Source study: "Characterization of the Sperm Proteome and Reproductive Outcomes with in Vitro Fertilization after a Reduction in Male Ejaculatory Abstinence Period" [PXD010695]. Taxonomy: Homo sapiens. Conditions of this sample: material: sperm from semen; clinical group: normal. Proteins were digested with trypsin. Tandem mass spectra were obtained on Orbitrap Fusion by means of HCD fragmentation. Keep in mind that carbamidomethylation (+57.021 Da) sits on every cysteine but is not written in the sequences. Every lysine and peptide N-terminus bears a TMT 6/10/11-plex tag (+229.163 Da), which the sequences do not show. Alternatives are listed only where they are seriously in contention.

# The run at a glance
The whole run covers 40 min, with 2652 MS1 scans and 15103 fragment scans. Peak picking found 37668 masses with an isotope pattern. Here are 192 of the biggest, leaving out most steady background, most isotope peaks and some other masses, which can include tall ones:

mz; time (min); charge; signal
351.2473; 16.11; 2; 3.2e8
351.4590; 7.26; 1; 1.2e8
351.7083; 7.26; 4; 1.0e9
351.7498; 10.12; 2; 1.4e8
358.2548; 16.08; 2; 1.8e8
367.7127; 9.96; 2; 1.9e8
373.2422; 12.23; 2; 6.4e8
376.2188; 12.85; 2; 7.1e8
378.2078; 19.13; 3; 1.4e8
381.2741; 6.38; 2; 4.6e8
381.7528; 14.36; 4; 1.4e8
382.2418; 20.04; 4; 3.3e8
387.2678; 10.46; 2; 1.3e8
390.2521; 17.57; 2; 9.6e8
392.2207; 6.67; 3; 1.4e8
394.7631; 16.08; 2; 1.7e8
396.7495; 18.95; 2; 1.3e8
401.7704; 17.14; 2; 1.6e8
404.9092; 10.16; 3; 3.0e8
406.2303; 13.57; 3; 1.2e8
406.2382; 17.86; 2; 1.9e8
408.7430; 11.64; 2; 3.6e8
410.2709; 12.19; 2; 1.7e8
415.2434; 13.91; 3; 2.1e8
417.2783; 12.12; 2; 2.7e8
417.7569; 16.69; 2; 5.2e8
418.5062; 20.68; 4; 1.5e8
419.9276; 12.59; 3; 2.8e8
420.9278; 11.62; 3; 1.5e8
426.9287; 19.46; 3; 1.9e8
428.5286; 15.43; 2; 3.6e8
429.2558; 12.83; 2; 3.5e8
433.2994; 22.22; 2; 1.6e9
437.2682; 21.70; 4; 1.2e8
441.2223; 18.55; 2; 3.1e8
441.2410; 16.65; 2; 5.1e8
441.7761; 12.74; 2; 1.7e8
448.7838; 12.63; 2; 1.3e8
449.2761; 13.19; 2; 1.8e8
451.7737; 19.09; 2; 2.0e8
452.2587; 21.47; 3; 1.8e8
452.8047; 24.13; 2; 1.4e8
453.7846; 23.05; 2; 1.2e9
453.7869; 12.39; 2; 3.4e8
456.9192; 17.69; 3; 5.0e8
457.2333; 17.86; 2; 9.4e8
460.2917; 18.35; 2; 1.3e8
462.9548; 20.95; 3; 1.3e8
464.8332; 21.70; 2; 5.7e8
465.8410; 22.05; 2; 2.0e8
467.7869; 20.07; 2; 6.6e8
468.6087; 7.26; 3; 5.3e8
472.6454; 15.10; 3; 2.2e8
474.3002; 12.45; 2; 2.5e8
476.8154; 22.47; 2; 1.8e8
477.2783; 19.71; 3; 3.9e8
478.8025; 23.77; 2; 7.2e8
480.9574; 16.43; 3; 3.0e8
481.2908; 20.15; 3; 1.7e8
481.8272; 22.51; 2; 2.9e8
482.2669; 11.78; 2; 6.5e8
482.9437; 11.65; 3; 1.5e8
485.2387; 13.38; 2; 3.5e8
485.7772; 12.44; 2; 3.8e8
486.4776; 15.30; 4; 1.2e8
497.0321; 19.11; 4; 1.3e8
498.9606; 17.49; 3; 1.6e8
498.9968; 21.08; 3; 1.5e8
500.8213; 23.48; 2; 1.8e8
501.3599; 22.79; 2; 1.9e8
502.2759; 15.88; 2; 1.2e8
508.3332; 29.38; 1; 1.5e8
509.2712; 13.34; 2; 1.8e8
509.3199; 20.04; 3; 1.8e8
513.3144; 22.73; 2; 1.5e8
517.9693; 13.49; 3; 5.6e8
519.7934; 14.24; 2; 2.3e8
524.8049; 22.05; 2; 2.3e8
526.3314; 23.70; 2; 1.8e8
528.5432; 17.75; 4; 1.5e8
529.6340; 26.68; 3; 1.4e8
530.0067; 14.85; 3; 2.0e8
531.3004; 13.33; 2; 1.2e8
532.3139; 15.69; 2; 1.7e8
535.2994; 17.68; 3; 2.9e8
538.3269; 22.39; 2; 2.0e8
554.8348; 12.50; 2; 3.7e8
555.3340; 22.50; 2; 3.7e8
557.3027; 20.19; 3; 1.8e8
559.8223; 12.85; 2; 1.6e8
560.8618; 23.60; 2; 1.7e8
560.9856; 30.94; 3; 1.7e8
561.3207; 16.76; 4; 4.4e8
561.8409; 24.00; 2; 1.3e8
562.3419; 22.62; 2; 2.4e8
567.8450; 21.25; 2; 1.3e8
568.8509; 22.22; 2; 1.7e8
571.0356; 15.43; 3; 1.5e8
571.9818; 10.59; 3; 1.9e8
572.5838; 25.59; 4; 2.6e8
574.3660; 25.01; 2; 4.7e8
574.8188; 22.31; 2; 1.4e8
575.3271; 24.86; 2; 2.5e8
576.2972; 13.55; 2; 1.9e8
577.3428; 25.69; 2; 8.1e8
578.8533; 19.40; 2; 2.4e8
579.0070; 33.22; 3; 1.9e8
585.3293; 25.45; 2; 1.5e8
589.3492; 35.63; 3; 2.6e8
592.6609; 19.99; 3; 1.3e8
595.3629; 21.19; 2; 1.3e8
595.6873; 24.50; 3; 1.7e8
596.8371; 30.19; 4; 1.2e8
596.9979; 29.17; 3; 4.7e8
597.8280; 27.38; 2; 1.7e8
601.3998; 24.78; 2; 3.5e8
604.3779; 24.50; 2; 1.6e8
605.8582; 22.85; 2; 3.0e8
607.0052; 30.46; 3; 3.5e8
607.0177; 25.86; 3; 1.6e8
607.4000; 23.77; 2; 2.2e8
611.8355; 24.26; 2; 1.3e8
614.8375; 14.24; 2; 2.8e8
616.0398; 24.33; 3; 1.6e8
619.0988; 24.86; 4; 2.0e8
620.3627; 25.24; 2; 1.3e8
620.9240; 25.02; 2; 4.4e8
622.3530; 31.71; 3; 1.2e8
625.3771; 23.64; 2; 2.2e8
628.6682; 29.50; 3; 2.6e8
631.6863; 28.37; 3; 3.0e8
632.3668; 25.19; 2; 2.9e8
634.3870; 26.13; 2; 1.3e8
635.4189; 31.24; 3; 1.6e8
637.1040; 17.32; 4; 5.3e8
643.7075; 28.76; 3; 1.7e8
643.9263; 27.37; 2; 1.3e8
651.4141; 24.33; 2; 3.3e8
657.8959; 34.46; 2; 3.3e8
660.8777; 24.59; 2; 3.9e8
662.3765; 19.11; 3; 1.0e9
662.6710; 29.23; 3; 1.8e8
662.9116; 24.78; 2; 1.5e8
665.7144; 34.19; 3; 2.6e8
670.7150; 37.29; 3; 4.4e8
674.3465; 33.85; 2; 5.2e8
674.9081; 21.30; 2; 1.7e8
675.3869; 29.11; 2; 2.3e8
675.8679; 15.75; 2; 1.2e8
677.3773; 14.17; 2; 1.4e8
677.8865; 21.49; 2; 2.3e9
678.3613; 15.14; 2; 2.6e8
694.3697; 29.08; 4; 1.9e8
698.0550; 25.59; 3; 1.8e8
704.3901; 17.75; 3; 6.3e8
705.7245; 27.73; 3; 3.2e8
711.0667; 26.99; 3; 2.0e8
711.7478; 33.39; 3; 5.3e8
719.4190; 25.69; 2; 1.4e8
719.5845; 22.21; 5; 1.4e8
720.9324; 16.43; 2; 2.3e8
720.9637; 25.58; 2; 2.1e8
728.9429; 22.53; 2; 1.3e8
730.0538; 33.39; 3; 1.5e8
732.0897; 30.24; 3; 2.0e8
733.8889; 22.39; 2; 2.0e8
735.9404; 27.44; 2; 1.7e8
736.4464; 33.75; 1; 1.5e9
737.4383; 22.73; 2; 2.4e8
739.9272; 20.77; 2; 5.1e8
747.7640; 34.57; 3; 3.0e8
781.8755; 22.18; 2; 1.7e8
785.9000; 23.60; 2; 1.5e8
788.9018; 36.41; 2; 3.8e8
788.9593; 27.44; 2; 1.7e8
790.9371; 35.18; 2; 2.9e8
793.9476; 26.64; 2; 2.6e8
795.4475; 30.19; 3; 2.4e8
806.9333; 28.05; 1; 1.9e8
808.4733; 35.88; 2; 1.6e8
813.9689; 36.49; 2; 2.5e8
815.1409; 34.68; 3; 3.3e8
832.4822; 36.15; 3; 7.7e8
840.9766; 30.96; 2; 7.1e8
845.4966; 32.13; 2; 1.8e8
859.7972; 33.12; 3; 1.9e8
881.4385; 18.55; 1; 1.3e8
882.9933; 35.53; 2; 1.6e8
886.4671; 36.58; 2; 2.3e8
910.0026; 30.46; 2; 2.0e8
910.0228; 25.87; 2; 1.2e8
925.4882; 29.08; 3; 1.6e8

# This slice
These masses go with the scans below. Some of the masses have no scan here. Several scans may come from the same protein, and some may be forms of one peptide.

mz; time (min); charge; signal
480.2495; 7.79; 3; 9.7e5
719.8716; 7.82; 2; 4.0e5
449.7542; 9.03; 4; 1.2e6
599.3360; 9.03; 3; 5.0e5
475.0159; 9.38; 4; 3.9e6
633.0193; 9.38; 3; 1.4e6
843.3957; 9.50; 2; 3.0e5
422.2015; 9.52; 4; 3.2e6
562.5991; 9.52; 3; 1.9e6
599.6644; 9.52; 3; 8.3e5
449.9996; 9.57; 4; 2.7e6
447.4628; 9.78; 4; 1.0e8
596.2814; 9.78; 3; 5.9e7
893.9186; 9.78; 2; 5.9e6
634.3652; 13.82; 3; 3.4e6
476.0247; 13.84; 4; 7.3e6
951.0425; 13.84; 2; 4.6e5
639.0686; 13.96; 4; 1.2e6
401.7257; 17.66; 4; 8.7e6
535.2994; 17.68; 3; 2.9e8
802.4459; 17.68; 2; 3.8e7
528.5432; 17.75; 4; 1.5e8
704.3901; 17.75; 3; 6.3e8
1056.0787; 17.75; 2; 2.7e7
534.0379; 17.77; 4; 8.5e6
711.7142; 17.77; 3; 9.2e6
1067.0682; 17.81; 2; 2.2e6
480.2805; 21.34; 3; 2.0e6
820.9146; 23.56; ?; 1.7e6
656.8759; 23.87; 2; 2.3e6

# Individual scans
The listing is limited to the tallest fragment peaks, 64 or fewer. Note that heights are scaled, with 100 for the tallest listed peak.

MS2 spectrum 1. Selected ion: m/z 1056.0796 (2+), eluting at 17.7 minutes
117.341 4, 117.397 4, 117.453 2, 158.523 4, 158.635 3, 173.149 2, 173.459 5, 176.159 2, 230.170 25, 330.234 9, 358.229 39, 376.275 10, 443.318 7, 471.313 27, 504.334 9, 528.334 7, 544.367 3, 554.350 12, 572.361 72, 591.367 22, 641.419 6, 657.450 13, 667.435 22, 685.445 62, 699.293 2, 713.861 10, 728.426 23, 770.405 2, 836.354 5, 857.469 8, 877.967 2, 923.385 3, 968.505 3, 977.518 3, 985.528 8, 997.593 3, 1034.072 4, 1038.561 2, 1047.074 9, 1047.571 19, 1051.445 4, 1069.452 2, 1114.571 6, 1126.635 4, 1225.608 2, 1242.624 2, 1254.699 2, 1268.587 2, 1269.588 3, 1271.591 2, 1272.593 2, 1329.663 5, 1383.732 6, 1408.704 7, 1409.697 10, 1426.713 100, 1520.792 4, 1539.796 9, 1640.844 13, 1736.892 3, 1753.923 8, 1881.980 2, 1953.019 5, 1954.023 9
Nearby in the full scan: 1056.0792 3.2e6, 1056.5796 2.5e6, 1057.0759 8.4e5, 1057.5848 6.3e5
Interpretation: QITIPSQEQEHSQK, 99%
From: Semenogelin-1 (SEMG1, P04279)
Interpreted peaks: 230.170 -> cleaved tag | 330.234 -> a1 | 358.229 -> b1 | 376.275 -> y1 | 443.318 -> a2 | 471.313 -> b2 | 504.334 -> y2 | 544.367 -> a3 | 554.350 -> b3-18 | 572.361 -> b3 | 591.367 -> y3 | 657.450 -> a4 | 667.435 -> b4-18 | 685.445 -> b4 | 699.293 -> internal-PSQEQE | 713.861 -> y10^2+ | 728.426 -> y4 | 770.405 -> y11^2+ | 857.469 -> y5 | 968.505 -> y6-17 | 985.528 -> y6 | 997.593 -> b7 | 1047.074 -> precursor-18^2+ | 1047.571 -> precursor-17^2+ | 1114.571 -> y7 | 1126.635 -> b8 | 1225.608 -> y8-17 | 1242.624 -> y8 | 1254.699 -> b9 | 1329.663 -> y9 | 1383.732 -> b10 | 1408.704 -> y10-18 | 1409.697 -> y10-17 | 1426.713 -> y10 | 1520.792 -> b11 | 1539.796 -> y11 | 1640.844 -> y12 | 1736.892 -> y13-17 | 1753.923 -> y13

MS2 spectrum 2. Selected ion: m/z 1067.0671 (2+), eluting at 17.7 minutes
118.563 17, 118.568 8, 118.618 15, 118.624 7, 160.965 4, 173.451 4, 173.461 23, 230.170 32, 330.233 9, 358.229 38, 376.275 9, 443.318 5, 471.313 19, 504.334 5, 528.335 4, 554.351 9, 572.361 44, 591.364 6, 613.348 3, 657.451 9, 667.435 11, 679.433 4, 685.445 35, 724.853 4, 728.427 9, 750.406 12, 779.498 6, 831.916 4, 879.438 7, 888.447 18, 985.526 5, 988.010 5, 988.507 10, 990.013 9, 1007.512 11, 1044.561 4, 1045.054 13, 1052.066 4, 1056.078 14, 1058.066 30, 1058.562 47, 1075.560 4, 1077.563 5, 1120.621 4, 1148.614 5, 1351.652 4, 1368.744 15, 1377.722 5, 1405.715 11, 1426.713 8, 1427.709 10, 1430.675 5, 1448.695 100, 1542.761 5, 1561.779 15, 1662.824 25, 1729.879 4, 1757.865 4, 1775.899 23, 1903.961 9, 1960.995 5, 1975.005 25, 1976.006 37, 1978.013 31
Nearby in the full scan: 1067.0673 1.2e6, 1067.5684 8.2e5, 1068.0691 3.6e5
Against scan 1, this peptide measures about 21.97 Da heavier. Shared peaks include that scan's b2, b3, b4, y1, y2, y3, y4 and y6. Moved by the same mass: that scan's b8 to 1148.614, b10 to 1405.715, b11 to 1542.761, y9 to 1351.652, y10 to 1448.695.
Interpretation: QITIPSQEQEHSQK plus a sodium ion in place of a proton (+21.982 Da), site not determined, 90%
From: Semenogelin-1 (SEMG1, P04279)
Interpreted peaks: 230.170 -> cleaved tag | 330.233 -> a1 | 358.229 -> b1 | 376.275 -> y1 | 443.318 -> a2 | 471.313 -> b2 | 504.334 -> y2 | 554.351 -> b3-18 | 572.361 -> b3 | 591.364 -> y3 | 657.451 -> a4 | 667.435 -> b4-18 | 685.445 -> b4 | 724.853 -> y10^2+ | 728.427 -> y4 | 831.916 -> y12^2+ | 879.438 -> b13^2+ | 985.526 -> y6 | 1058.066 -> precursor-18^2+ | 1058.562 -> precursor-17^2+ | 1120.621 -> a8 | 1148.614 -> b8 | 1351.652 -> y9 | 1377.722 -> a10 | 1405.715 -> b10 | 1430.675 -> y10-18 | 1448.695 -> y10 | 1542.761 -> b11 | 1561.779 -> y11 | 1662.824 -> y12 | 1729.879 -> a13 | 1757.865 -> b13 | 1775.899 -> y13

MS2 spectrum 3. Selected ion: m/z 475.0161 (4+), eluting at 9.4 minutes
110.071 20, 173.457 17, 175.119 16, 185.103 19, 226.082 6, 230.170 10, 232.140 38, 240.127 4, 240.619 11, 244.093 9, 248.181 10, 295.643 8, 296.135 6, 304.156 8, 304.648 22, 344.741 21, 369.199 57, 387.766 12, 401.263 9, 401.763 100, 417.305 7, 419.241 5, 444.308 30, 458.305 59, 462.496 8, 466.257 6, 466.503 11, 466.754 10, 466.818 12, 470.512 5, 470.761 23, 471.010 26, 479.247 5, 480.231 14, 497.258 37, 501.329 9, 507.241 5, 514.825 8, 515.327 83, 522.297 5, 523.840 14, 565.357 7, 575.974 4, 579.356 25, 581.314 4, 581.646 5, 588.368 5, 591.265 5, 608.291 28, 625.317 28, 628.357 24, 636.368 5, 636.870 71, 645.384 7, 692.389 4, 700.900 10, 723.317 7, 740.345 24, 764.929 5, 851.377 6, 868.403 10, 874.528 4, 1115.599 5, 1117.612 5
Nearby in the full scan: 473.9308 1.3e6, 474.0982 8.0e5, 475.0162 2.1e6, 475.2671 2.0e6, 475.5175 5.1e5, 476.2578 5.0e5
Interpretation: TKNLNQDQQHGR, 99%
From: Semenogelin-1 (SEMG1, P04279)
Interpreted peaks: 110.071 -> immonium H | 175.119 -> y1 | 185.103 -> y3^2+ | 230.170 -> cleaved tag | 232.140 -> y2 | 240.619 -> y4-17^2+ | 244.093 -> internal-QD | 304.648 -> y5-17^2+ | 344.741 -> b2^2+ | 369.199 -> y3 | 401.763 -> b3^2+ | 458.305 -> b4^2+ | 470.512 -> precursor-18^4+ | 470.761 -> precursor-17^4+ | 471.010 -> precursor-17^4+ isotope | 479.247 -> y4-18 | 480.231 -> y4-17 | 497.258 -> y4 | 515.327 -> b5^2+ | 579.356 -> b6^2+ | 608.291 -> y5-17 | 625.317 -> y5 | 628.357 -> b7-17^2+ | 636.870 -> b7^2+ | 692.389 -> b8-17^2+ | 700.900 -> b8^2+ | 723.317 -> y6-17 | 740.345 -> y6 | 764.929 -> b9^2+ | 851.377 -> y7-17 | 868.403 -> y7

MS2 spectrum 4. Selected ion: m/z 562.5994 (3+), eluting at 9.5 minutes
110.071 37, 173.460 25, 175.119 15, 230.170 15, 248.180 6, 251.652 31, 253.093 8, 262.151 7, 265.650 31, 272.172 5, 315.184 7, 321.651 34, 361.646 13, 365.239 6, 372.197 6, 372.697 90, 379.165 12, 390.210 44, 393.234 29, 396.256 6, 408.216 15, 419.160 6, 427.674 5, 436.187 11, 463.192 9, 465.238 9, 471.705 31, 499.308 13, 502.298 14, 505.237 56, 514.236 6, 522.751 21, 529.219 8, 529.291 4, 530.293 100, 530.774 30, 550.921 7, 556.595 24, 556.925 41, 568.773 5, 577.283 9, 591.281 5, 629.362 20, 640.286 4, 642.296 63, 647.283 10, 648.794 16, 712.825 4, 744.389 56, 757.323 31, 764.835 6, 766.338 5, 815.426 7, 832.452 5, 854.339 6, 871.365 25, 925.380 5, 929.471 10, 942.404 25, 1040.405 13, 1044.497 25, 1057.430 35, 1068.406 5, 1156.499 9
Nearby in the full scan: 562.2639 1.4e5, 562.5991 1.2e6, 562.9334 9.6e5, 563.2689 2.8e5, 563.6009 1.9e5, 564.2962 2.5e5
Interpretation: YHVDANDHDQSR, 99%
From: Semenogelin-1 (SEMG1, P04279)
Interpreted peaks: 110.071 -> immonium H | 175.119 -> y1 | 230.170 -> cleaved tag | 253.093 -> internal-DH | 262.151 -> y2 | 265.650 -> b2^2+ | 315.184 -> b3^2+ | 321.651 -> y5^2+ | 365.239 -> a1 | 372.197 -> y3-18 | 372.697 -> b4^2+ | 379.165 -> y6^2+ | 390.210 -> y3 | 393.234 -> b1 | 408.216 -> b5^2+ | 427.674 -> y7-17^2+ | 436.187 -> y7^2+ | 463.192 -> y8-17^2+ | 465.238 -> b6^2+ | 471.705 -> y8^2+ | 502.298 -> a2 | 505.237 -> y4 | 514.236 -> b7-17^2+ | 522.751 -> b7^2+ | 529.219 -> y9^2+ | 530.293 -> b2 | 556.595 -> precursor-18^3+ | 556.925 -> precursor-17^3+ | 591.281 -> b8^2+ | 629.362 -> b3 | 640.286 -> b9-17^2+ | 642.296 -> y5 | 647.283 -> y11^2+ | 648.794 -> b9^2+ | 712.825 -> b10^2+ | 744.389 -> b4 | 757.323 -> y6 | 815.426 -> b5 | 854.339 -> y7-17 | 871.365 -> y7 | 925.380 -> y8-17 | 929.471 -> b6 | 942.404 -> y8 | 1040.405 -> y9-17 | 1044.497 -> b7 | 1057.430 -> y9 | 1156.499 -> y10

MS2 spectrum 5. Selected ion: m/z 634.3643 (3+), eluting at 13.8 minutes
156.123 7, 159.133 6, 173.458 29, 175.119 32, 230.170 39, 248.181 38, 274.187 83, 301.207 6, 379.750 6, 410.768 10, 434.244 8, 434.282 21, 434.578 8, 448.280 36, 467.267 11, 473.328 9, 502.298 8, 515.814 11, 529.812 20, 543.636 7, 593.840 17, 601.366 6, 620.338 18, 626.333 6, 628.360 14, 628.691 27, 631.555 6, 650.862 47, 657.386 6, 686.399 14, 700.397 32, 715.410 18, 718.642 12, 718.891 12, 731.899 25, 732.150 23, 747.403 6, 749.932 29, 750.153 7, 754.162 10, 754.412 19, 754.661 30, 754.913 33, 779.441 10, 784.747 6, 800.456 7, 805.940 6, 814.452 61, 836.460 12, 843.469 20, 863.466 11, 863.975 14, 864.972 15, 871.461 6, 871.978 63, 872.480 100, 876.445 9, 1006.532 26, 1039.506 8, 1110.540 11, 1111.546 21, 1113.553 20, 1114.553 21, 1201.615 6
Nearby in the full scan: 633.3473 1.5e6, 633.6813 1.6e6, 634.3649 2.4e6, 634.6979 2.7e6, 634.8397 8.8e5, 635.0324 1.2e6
Interpretation: NKGHYQNVVEVR, 99%
From: Semenogelin-1 (SEMG1, P04279)
Interpreted peaks: 175.119 -> y1 | 230.170 -> cleaved tag | 274.187 -> y2 | 379.750 -> b3^2+ | 448.280 -> b4^2+ | 502.298 -> y4 | 529.812 -> b5^2+ | 593.840 -> b6^2+ | 601.366 -> y5 | 628.360 -> precursor-18^3+ | 628.691 -> precursor-17^3+ | 650.862 -> b7^2+ | 700.397 -> b8^2+ | 715.410 -> y6 | 749.932 -> b9^2+ | 779.441 -> y11^2+ | 805.940 -> b10-17^2+ | 814.452 -> b10^2+ | 843.469 -> y7 | 1006.532 -> y8

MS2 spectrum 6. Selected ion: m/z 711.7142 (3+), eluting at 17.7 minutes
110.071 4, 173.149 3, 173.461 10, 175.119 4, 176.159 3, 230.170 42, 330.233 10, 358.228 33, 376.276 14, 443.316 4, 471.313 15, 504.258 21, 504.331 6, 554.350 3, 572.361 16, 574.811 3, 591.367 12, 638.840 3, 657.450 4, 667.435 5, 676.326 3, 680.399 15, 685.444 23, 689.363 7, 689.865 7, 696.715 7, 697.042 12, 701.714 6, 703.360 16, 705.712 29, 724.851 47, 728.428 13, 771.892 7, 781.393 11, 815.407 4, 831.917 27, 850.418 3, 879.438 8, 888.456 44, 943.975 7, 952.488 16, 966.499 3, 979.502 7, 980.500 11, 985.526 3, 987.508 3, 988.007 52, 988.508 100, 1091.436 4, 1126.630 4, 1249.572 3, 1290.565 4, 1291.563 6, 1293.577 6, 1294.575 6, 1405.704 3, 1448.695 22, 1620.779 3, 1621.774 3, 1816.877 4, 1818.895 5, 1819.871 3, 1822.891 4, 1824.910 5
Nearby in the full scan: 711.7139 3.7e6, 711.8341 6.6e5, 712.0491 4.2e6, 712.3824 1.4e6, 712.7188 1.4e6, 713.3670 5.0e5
Same neutral mass as scan 2, at another charge and at about the same time. A modification may sit on another residue here, which would move the fragments between the two sites. Recurring here: that scan's b10, y1, y2, y3, y4, y10, y10^2+ and y12^2+.
Interpretation: QITIPSQEQEHSQK with a sodium ion in place of a proton (+21.982 Da) (unlocalised), 90%
From: Semenogelin-1 (SEMG1, P04279)
Interpreted peaks: 110.071 -> immonium H | 230.170 -> cleaved tag | 330.233 -> a1 | 358.228 -> b1 | 376.276 -> y1 | 443.316 -> a2 | 471.313 -> b2 | 504.258 -> y6^2+ | 504.331 -> y2 | 554.350 -> b3-18 | 572.361 -> b3 | 591.367 -> y3 | 657.450 -> a4 | 667.435 -> b4-18 | 676.326 -> y9^2+ | 685.444 -> b4 | 705.712 -> precursor-18^3+ | 724.851 -> y10^2+ | 728.428 -> y4 | 771.892 -> b11^2+ | 781.393 -> y11^2+ | 815.407 -> b12^2+ | 831.917 -> y12^2+ | 888.456 -> y13^2+ | 1126.630 -> b8 | 1405.704 -> b10 | 1448.695 -> y10

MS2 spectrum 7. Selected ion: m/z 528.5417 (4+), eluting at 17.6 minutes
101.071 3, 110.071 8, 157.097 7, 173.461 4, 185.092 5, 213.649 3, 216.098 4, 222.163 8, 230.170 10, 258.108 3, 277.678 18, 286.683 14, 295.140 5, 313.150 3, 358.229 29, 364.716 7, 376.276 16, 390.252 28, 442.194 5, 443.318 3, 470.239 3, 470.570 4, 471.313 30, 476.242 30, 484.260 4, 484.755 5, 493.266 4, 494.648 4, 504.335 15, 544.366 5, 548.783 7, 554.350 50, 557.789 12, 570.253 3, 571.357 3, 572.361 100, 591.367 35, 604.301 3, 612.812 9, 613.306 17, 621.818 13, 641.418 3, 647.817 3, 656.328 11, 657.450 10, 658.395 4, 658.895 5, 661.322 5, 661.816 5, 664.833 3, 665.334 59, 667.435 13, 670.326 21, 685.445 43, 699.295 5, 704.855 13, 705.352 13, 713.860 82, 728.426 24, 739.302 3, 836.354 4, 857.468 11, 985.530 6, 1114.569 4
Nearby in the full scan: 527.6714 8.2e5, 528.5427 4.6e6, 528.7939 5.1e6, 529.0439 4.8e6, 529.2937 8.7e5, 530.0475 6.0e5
The same neutral mass as scan 1, in a different charge state and at about the same time. Shared peaks include that scan's y1, y2, y3, y4, y5, y6, y7 and y10^2+.
Interpretation: QITIPSQEQEHSQK, 99%
From: Semenogelin-1 (SEMG1, P04279)
Interpreted peaks: 101.071 -> immonium Q | 110.071 -> immonium H | 157.097 -> internal-PS-28 | 185.092 -> internal-PS | 216.098 -> internal-SQ | 230.170 -> cleaved tag | 258.108 -> internal-QE | 295.140 -> internal-PSQ-18 | 313.150 -> internal-PSQ | 358.229 -> b1 | 364.716 -> y4^2+ | 376.276 -> y1 | 442.194 -> internal-PSQE | 443.318 -> a2 | 471.313 -> b2 | 476.242 -> y10^3+ | 484.260 -> y6-18^2+ | 484.755 -> y6-17^2+ | 493.266 -> y6^2+ | 504.335 -> y2 | 544.366 -> a3 | 548.783 -> y7-18^2+ | 554.350 -> b3-18 | 557.789 -> y7^2+ | 570.253 -> internal-PSQEQ | 572.361 -> b3 | 591.367 -> y3 | 612.812 -> y8-18^2+ | 613.306 -> y8-17^2+ | 621.818 -> y8^2+ | 656.328 -> y9-18^2+ | 657.450 -> a4 | 665.334 -> y9^2+ | 667.435 -> b4-18 | 685.445 -> b4 | 699.295 -> internal-PSQEQE | 704.855 -> y10-18^2+ | 705.352 -> y10-17^2+ | 713.860 -> y10^2+ | 728.426 -> y4 | 857.468 -> y5 | 985.530 -> y6 | 1114.569 -> y7

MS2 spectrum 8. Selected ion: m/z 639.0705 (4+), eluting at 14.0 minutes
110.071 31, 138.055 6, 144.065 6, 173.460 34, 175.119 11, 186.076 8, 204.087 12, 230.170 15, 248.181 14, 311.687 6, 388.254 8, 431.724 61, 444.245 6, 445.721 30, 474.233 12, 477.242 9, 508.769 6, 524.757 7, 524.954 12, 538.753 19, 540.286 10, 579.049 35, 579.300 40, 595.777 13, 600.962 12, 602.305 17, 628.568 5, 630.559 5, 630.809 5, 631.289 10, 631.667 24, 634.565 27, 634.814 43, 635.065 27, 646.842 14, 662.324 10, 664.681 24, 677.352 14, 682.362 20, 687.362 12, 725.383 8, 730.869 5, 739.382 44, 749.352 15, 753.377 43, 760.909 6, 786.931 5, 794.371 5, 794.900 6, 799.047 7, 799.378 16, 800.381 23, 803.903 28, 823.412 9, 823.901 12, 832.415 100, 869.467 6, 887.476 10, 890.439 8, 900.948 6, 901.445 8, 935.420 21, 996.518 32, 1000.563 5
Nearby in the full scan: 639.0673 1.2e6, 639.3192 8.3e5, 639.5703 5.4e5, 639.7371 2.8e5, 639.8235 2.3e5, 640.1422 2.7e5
Interpretation: Q(-nh3)EPWHGENAKGESGQSTNR, 70%
From: Semenogelin-1 (SEMG1, P04279), if the peptide is right
Interpreted peaks: 110.071 -> immonium H | 175.119 -> y1 | 230.170 -> cleaved tag | 445.721 -> b5^2+ | 474.233 -> b6^2+ | 477.242 -> y4 | 538.753 -> b7^2+ | 540.286 -> b10^3+ | 595.777 -> b8^2+ | 600.962 -> y15^3+ | 602.305 -> b12^3+ | 631.289 -> b9^2+ | 634.565 -> precursor-18^4+ | 634.814 -> precursor-17^4+ | 635.065 -> precursor-17^4+ isotope | 646.842 -> y10^2+ | 662.324 -> y6 | 682.362 -> y11^2+ | 725.383 -> a4 | 730.869 -> y12-17^2+ | 739.382 -> y12^2+ | 749.352 -> y7 | 753.377 -> b4 | 794.900 -> y13-18^2+ | 803.903 -> y13^2+ | 823.412 -> y14-18^2+ | 823.901 -> y14-17^2+ | 832.415 -> y14^2+ | 890.439 -> b5 | 900.948 -> y15^2+ | 901.445 -> y15^2+ isotope | 935.420 -> y9

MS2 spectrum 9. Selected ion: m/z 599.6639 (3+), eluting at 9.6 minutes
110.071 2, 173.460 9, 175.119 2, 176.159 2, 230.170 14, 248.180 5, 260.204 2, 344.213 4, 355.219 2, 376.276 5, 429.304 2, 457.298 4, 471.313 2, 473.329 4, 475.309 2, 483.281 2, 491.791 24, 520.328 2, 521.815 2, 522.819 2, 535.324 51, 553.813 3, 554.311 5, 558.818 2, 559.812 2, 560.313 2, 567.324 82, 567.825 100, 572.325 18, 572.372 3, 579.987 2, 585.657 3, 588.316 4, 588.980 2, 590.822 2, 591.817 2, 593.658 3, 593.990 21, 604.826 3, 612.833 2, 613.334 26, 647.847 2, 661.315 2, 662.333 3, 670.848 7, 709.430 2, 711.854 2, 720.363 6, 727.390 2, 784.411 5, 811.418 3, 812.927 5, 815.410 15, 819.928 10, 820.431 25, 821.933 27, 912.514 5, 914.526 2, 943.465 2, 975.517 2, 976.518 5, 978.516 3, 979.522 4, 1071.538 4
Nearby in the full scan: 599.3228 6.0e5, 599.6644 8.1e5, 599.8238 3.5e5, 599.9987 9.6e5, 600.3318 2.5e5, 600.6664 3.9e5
Interpretation: NLN(deam)QDQQHGRK, 99%
From: Semenogelin-1 (SEMG1, P04279)
Interpreted peaks: 110.071 -> immonium H | 230.170 -> cleaved tag | 344.213 -> b1 | 355.219 -> y4-17^2+ | 376.276 -> y1 | 429.304 -> a2 | 457.298 -> b2 | 483.281 -> y6-17^2+ | 491.791 -> y6^2+ | 554.311 -> b3-18 | 572.325 -> b3 | 572.372 -> y3-17 | 593.658 -> precursor-18^3+ | 593.990 -> precursor-17^3+ | 604.826 -> y8-17^2+ | 613.334 -> y8^2+ | 662.333 -> y9-17^2+ | 670.848 -> y9^2+ | 709.430 -> y4-17 | 727.390 -> y10^2+ | 815.410 -> b5 | 943.465 -> b6

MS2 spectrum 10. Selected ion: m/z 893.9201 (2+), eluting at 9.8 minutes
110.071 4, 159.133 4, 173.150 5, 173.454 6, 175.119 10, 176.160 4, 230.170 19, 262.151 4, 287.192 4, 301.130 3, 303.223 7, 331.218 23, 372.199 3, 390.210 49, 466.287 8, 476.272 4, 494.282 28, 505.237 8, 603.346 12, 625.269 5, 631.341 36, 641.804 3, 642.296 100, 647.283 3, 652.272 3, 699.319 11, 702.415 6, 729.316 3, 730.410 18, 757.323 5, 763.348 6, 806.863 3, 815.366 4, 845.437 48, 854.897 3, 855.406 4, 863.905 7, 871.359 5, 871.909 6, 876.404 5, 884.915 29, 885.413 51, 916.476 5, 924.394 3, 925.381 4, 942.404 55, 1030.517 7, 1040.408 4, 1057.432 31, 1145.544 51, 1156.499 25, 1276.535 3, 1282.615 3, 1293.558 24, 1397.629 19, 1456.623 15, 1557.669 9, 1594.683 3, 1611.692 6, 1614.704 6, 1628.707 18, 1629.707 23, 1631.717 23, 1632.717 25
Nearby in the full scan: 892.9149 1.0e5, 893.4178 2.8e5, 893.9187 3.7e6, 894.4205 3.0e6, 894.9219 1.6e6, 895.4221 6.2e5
Relative to scan 4, this peptide measures about 101.05 Da heavier. Shared peaks include that scan's y4, y5, y6, y7, y8, y9, y10 and y11^2+. Moved by the same mass: that scan's b1 to 494.282 (b2 here), b2 to 631.341 (b3 here), b3 to 730.410 (b4 here), b4 to 845.437 (b5 here), b5 to 916.476 (b6 here).
Interpretation: TYHVDANDHDQSR, 99%
From: Semenogelin-1 (SEMG1, P04279)
Interpreted peaks: 110.071 -> immonium H | 175.119 -> y1 | 230.170 -> cleaved tag | 262.151 -> y2 | 301.130 -> internal-YH | 303.223 -> a1 | 331.218 -> b1 | 372.199 -> y3-18 | 390.210 -> y3 | 466.287 -> a2 | 476.272 -> b2-18 | 494.282 -> b2 | 505.237 -> y4 | 603.346 -> a3 | 625.269 -> y5-17 | 631.341 -> b3 | 641.804 -> b9^2+ | 642.296 -> y5 | 647.283 -> y11^2+ | 699.319 -> b10^2+ | 702.415 -> a4 | 730.410 -> b4 | 757.323 -> y6 | 763.348 -> b11^2+ | 806.863 -> b12^2+ | 845.437 -> b5 | 871.359 -> y7 | 884.915 -> precursor-18^2+ | 885.413 -> precursor-17^2+ | 916.476 -> b6 | 924.394 -> y8-18 | 925.381 -> y8-17 | 942.404 -> y8 | 1030.517 -> b7 | 1040.408 -> y9-17 | 1057.432 -> y9 | 1145.544 -> b8 | 1156.499 -> y10 | 1276.535 -> y11-17 | 1293.558 -> y11 | 1397.629 -> b10 | 1456.623 -> y12

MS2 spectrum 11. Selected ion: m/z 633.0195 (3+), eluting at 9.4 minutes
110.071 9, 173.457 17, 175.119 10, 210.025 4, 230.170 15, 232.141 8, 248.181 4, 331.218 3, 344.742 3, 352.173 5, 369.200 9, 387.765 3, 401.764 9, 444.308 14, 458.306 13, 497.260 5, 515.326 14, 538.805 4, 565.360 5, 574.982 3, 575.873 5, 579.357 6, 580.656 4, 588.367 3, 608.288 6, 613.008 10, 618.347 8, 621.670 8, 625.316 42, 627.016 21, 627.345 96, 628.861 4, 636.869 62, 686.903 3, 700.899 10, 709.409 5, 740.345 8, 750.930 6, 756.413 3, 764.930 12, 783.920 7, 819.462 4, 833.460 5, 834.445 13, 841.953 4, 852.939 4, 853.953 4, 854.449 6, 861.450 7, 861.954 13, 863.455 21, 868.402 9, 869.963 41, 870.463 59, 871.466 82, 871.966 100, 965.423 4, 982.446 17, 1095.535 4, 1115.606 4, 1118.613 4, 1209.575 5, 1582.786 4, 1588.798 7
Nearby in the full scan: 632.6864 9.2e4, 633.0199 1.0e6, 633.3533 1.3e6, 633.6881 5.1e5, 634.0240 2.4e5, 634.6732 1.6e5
Same neutral mass as scan 3, in a different charge state and at about the same time. Shared peaks include that scan's b9^2+, y1, y2, y3, y4, y5, y6 and y7.
Interpretation: TKNLNQDQQHGR, 99%
From: Semenogelin-1 (SEMG1, P04279)
Interpreted peaks: 110.071 -> immonium H | 175.119 -> y1 | 230.170 -> cleaved tag | 232.141 -> y2 | 331.218 -> b1 | 344.742 -> b2^2+ | 352.173 -> y3-17 | 369.200 -> y3 | 401.764 -> b3^2+ | 458.306 -> b4^2+ | 497.260 -> y4 | 515.326 -> b5^2+ | 579.357 -> b6^2+ | 608.288 -> y5-17 | 625.316 -> y5 | 627.016 -> precursor-18^3+ | 627.345 -> precursor-17^3+ | 636.869 -> b7^2+ | 700.899 -> b8^2+ | 740.345 -> y6 | 756.413 -> b9-17^2+ | 764.930 -> b9^2+ | 783.920 -> y11^2+ | 833.460 -> b10^2+ | 868.402 -> y7 | 965.423 -> y8-17 | 982.446 -> y8 | 1095.535 -> y9 | 1209.575 -> y10

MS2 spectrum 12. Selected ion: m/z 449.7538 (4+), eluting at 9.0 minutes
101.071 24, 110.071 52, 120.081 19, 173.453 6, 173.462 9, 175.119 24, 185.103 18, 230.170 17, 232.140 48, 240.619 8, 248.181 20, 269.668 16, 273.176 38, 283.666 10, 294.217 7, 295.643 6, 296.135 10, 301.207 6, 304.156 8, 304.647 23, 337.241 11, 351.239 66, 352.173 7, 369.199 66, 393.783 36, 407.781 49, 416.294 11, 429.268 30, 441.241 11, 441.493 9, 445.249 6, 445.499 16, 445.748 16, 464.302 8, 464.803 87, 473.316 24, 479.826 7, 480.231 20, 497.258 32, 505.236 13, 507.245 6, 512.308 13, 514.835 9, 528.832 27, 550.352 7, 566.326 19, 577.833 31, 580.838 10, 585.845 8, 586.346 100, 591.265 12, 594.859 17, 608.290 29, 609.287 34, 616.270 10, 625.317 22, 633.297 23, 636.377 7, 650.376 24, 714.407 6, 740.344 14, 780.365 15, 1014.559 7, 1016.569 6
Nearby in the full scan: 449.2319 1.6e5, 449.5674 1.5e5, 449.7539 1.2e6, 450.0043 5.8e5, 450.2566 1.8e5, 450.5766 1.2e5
Relative to scan 3, this peptide measures about 101.05 Da lighter. Shared peaks include that scan's y1, y2, y3, y3^2+, y4, y5 and y6. Shifted by that mass, divided by the ion's charge: scan 3's b2^2+ to 294.217 (b1^2+ here), b3^2+ to 351.239 (b2^2+ here), b4^2+ to 407.781 (b3^2+ here), b5^2+ to 464.803 (b4^2+ here), b6^2+ to 528.832 (b5^2+ here).
Interpretation: KNLNQDQQHGR, 99%
From: Semenogelin-1 (SEMG1, P04279)
Interpreted peaks: 101.071 -> immonium Q | 110.071 -> immonium H | 175.119 -> y1 | 185.103 -> y3^2+ | 230.170 -> cleaved tag | 232.140 -> y2 | 240.619 -> y4-17^2+ | 294.217 -> b1^2+ | 304.647 -> y5-17^2+ | 351.239 -> b2^2+ | 352.173 -> y3-17 | 369.199 -> y3 | 407.781 -> b3^2+ | 445.249 -> precursor-18^4+ | 445.499 -> precursor-17^4+ | 445.748 -> precursor-17^4+ isotope | 464.803 -> b4^2+ | 480.231 -> y4-17 | 497.258 -> y4 | 528.832 -> b5^2+ | 577.833 -> b6-17^2+ | 586.346 -> b6^2+ | 608.290 -> y5-17 | 625.317 -> y5 | 650.376 -> b7^2+ | 714.407 -> b8^2+ | 740.344 -> y6

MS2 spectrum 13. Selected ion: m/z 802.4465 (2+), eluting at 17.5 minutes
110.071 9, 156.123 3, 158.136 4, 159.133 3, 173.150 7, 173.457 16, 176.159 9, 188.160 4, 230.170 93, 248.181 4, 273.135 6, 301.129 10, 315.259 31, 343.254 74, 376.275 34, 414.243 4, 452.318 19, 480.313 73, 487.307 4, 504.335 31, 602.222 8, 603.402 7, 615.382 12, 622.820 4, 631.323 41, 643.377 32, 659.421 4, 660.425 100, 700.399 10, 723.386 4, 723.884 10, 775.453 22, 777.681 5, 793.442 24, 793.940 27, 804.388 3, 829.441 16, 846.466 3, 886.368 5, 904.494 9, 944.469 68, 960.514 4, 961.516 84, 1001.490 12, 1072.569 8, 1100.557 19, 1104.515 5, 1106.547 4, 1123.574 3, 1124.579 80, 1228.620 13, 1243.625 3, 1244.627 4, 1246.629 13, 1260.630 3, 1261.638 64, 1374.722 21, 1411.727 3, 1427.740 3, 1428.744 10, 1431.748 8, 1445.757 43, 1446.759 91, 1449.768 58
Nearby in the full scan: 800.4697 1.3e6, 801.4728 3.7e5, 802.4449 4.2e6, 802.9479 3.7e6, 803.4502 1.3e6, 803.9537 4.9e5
Interpretation: LHYGEN(deam)GVQK, 99%
From: Semenogelin-1 (SEMG1, P04279)
Interpreted peaks: 110.071 -> immonium H | 230.170 -> cleaved tag | 273.135 -> internal-HY-28 | 301.129 -> internal-HY | 315.259 -> a1 | 343.254 -> b1 | 376.275 -> y1 | 452.318 -> a2 | 480.313 -> b2 | 487.307 -> y2-17 | 504.335 -> y2 | 603.402 -> y3 | 615.382 -> a3 | 631.323 -> y9^2+ | 643.377 -> b3 | 660.425 -> y4 | 700.399 -> b4 | 775.453 -> y5 | 793.442 -> precursor-18^2+ | 793.940 -> precursor-17^2+ | 829.441 -> b5 | 904.494 -> y6 | 944.469 -> b6 | 961.516 -> y7 | 1001.490 -> b7 | 1072.569 -> a8 | 1100.557 -> b8 | 1124.579 -> y8 | 1228.620 -> b9 | 1243.625 -> y9-18 | 1244.627 -> y9-18 isotope | 1261.638 -> y9

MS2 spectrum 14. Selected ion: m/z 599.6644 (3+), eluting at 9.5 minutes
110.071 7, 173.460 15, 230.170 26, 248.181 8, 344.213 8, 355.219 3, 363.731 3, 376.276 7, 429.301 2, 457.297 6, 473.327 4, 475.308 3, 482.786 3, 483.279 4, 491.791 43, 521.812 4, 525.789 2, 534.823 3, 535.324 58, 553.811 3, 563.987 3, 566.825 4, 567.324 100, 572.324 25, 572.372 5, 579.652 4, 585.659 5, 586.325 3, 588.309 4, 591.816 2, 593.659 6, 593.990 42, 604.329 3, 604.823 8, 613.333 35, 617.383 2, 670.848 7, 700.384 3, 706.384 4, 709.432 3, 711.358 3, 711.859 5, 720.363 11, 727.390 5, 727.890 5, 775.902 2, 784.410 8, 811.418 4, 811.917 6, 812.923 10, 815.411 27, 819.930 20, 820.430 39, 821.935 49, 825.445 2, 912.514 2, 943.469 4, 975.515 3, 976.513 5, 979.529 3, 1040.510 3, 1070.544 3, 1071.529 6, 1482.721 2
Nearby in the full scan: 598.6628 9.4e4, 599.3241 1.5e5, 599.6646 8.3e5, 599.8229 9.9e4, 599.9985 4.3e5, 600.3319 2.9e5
Same precursor as scan 9 and at about the same time. Shared peaks include that scan's b3, b5, b6, y1, y6^2+, y8^2+, y9^2+ and y10^2+.
Interpretation: NLN(deam)QDQQHGRK, 99%
From: Semenogelin-1 (SEMG1, P04279)
Interpreted peaks: 110.071 -> immonium H | 230.170 -> cleaved tag | 344.213 -> b1 | 355.219 -> y4-17^2+ | 363.731 -> y4^2+ | 376.276 -> y1 | 429.301 -> a2 | 457.297 -> b2 | 483.279 -> y6-17^2+ | 491.791 -> y6^2+ | 572.324 -> b3 | 572.372 -> y3-17 | 593.659 -> precursor-18^3+ | 593.990 -> precursor-17^3+ | 604.329 -> y8-18^2+ | 604.823 -> y8-17^2+ | 613.333 -> y8^2+ | 670.848 -> y9^2+ | 700.384 -> b4 | 709.432 -> y4-17 | 711.358 -> b10^2+ | 711.859 -> b10^2+ isotope | 727.390 -> y10^2+ | 727.890 -> y10^2+ isotope | 815.411 -> b5 | 943.469 -> b6 | 1071.529 -> b7

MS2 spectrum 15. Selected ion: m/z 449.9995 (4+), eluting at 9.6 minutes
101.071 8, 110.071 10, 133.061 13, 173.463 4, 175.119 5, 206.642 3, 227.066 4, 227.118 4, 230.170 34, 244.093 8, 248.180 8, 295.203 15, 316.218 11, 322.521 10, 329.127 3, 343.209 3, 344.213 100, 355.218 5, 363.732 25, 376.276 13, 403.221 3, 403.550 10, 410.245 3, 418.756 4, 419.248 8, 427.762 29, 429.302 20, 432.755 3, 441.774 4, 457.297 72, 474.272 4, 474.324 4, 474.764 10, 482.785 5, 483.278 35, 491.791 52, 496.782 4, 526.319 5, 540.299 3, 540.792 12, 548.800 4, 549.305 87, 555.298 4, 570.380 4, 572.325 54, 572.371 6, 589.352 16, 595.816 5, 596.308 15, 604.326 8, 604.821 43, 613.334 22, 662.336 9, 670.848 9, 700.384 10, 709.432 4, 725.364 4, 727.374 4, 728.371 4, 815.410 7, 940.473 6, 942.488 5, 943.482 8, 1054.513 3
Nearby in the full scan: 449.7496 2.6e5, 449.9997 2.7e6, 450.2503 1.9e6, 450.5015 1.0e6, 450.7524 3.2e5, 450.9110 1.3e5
The same neutral mass as scan 9, at another charge and at about the same time. Recurring here: scan 9's b1, b2, b3, b5, y1, y6^2+, y8^2+ and y9^2+.
Interpretation: NLN(deam)QDQQHGRK, 99%
From: Semenogelin-1 (SEMG1, P04279)
Interpreted peaks: 101.071 -> immonium Q | 110.071 -> immonium H | 230.170 -> cleaved tag | 244.093 -> internal-N(deam)Q | 295.203 -> y3^2+ | 316.218 -> a1 | 344.213 -> b1 | 355.218 -> y4-17^2+ | 363.732 -> y4^2+ | 376.276 -> y1 | 419.248 -> y5-17^2+ | 427.762 -> y5^2+ | 429.302 -> a2 | 457.297 -> b2 | 483.278 -> y6-17^2+ | 491.791 -> y6^2+ | 540.299 -> y7-18^2+ | 540.792 -> y7-17^2+ | 549.305 -> y7^2+ | 555.298 -> b3-17 | 572.325 -> b3 | 572.371 -> y3-17 | 604.326 -> y8-18^2+ | 604.821 -> y8-17^2+ | 613.334 -> y8^2+ | 662.336 -> y9-17^2+ | 670.848 -> y9^2+ | 700.384 -> b4 | 709.432 -> y4-17 | 815.410 -> b5

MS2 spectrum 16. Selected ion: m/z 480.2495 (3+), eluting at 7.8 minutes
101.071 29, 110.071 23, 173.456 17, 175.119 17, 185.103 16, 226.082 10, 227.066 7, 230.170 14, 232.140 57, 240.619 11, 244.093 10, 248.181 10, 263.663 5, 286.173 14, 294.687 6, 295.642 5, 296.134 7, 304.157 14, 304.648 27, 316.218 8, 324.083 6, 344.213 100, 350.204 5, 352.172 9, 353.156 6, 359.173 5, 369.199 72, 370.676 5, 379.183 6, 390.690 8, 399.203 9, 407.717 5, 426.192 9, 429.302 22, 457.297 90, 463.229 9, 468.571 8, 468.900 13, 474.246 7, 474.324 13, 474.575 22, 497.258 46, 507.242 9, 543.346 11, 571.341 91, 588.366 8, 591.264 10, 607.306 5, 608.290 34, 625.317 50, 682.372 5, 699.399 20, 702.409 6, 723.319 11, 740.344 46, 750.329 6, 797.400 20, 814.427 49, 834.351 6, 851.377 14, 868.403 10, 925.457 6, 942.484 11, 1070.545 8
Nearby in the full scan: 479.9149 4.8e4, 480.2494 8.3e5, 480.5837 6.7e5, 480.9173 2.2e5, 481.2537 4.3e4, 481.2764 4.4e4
Relative to scan 12, this peptide measures about 357.26 Da lighter. Shared peaks include that scan's y1, y2, y3, y3^2+, y4, y5 and y6.
Interpretation: NLNQDQQHGR, 99%
From: Semenogelin-1 (SEMG1, P04279)
Interpreted peaks: 101.071 -> immonium Q | 110.071 -> immonium H | 175.119 -> y1 | 185.103 -> y3^2+ | 230.170 -> cleaved tag | 232.140 -> y2 | 240.619 -> y4-17^2+ | 244.093 -> internal-QD | 304.648 -> y5-17^2+ | 316.218 -> a1 | 344.213 -> b1 | 352.172 -> y3-17 | 369.199 -> y3 | 370.676 -> y6^2+ | 426.192 -> y7-17^2+ | 429.302 -> a2 | 457.297 -> b2 | 474.246 -> precursor-18^3+ | 474.575 -> precursor-17^3+ | 497.258 -> y4 | 543.346 -> a3 | 571.341 -> b3 | 608.290 -> y5-17 | 625.317 -> y5 | 682.372 -> b4-17 | 699.399 -> b4 | 723.319 -> y6-17 | 740.344 -> y6 | 797.400 -> b5-17 | 814.427 -> b5 | 851.377 -> y7-17 | 868.403 -> y7 | 925.457 -> b6-17 | 942.484 -> b6 | 1070.545 -> b7

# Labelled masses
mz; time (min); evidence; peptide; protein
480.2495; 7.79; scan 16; NLNQDQQHGR; SEMG1
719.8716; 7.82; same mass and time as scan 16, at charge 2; NLNQDQQHGR; SEMG1
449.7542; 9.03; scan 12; KNLNQDQQHGR; SEMG1
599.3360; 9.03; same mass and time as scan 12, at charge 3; KNLNQDQQHGR; SEMG1
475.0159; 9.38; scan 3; TKNLNQDQQHGR; SEMG1
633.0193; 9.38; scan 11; TKNLNQDQQHGR; SEMG1
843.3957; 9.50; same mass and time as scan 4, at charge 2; YHVDANDHDQSR; SEMG1
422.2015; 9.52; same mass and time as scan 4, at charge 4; YHVDANDHDQSR; SEMG1
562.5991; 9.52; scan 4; YHVDANDHDQSR; SEMG1
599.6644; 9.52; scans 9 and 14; NLN(deam)QDQQHGRK; SEMG1
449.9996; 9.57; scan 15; NLN(deam)QDQQHGRK; SEMG1
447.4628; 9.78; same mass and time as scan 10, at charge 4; TYHVDANDHDQSR; SEMG1
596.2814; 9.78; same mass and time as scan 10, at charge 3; TYHVDANDHDQSR; SEMG1
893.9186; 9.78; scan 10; TYHVDANDHDQSR; SEMG1
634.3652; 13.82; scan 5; NKGHYQNVVEVR; SEMG1
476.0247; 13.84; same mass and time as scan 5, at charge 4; NKGHYQNVVEVR; SEMG1
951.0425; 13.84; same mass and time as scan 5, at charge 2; NKGHYQNVVEVR; SEMG1
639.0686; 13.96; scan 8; Q(-nh3)EPWHGENAKGESGQSTNR (uncertain); SEMG1, if the peptide is right
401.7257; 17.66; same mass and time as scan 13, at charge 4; LHYGEN(deam)GVQK; SEMG1
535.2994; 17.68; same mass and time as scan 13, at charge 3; LHYGEN(deam)GVQK; SEMG1
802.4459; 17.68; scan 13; LHYGEN(deam)GVQK; SEMG1
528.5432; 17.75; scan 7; QITIPSQEQEHSQK; SEMG1
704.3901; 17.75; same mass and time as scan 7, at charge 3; QITIPSQEQEHSQK; SEMG1
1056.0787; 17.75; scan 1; QITIPSQEQEHSQK; SEMG1
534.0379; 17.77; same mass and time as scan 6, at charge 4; QITIPSQEQEHSQK plus a sodium ion in place of a proton (+21.982 Da), site not determined; SEMG1
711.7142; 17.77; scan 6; QITIPSQEQEHSQK and a sodium ion in place of a proton (+21.982 Da), position not fixed by the fragments; SEMG1
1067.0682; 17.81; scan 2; QITIPSQEQEHSQK + a sodium ion in place of a proton (+21.982 Da) (site open); SEMG1
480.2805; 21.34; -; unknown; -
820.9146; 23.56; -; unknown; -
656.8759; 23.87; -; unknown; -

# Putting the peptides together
- Scans 1, 2, 3, 4, 5, 6, 7, 9, 10, 11, 12, 13, 14, 15 and 16: 9 peptides of Semenogelin-1 (SEMG1, P04279). These scans cover residues 68-80, 216-227, 270-282, 298-307 and 329-342 of its 462 residues. Scan 8 may belong here too.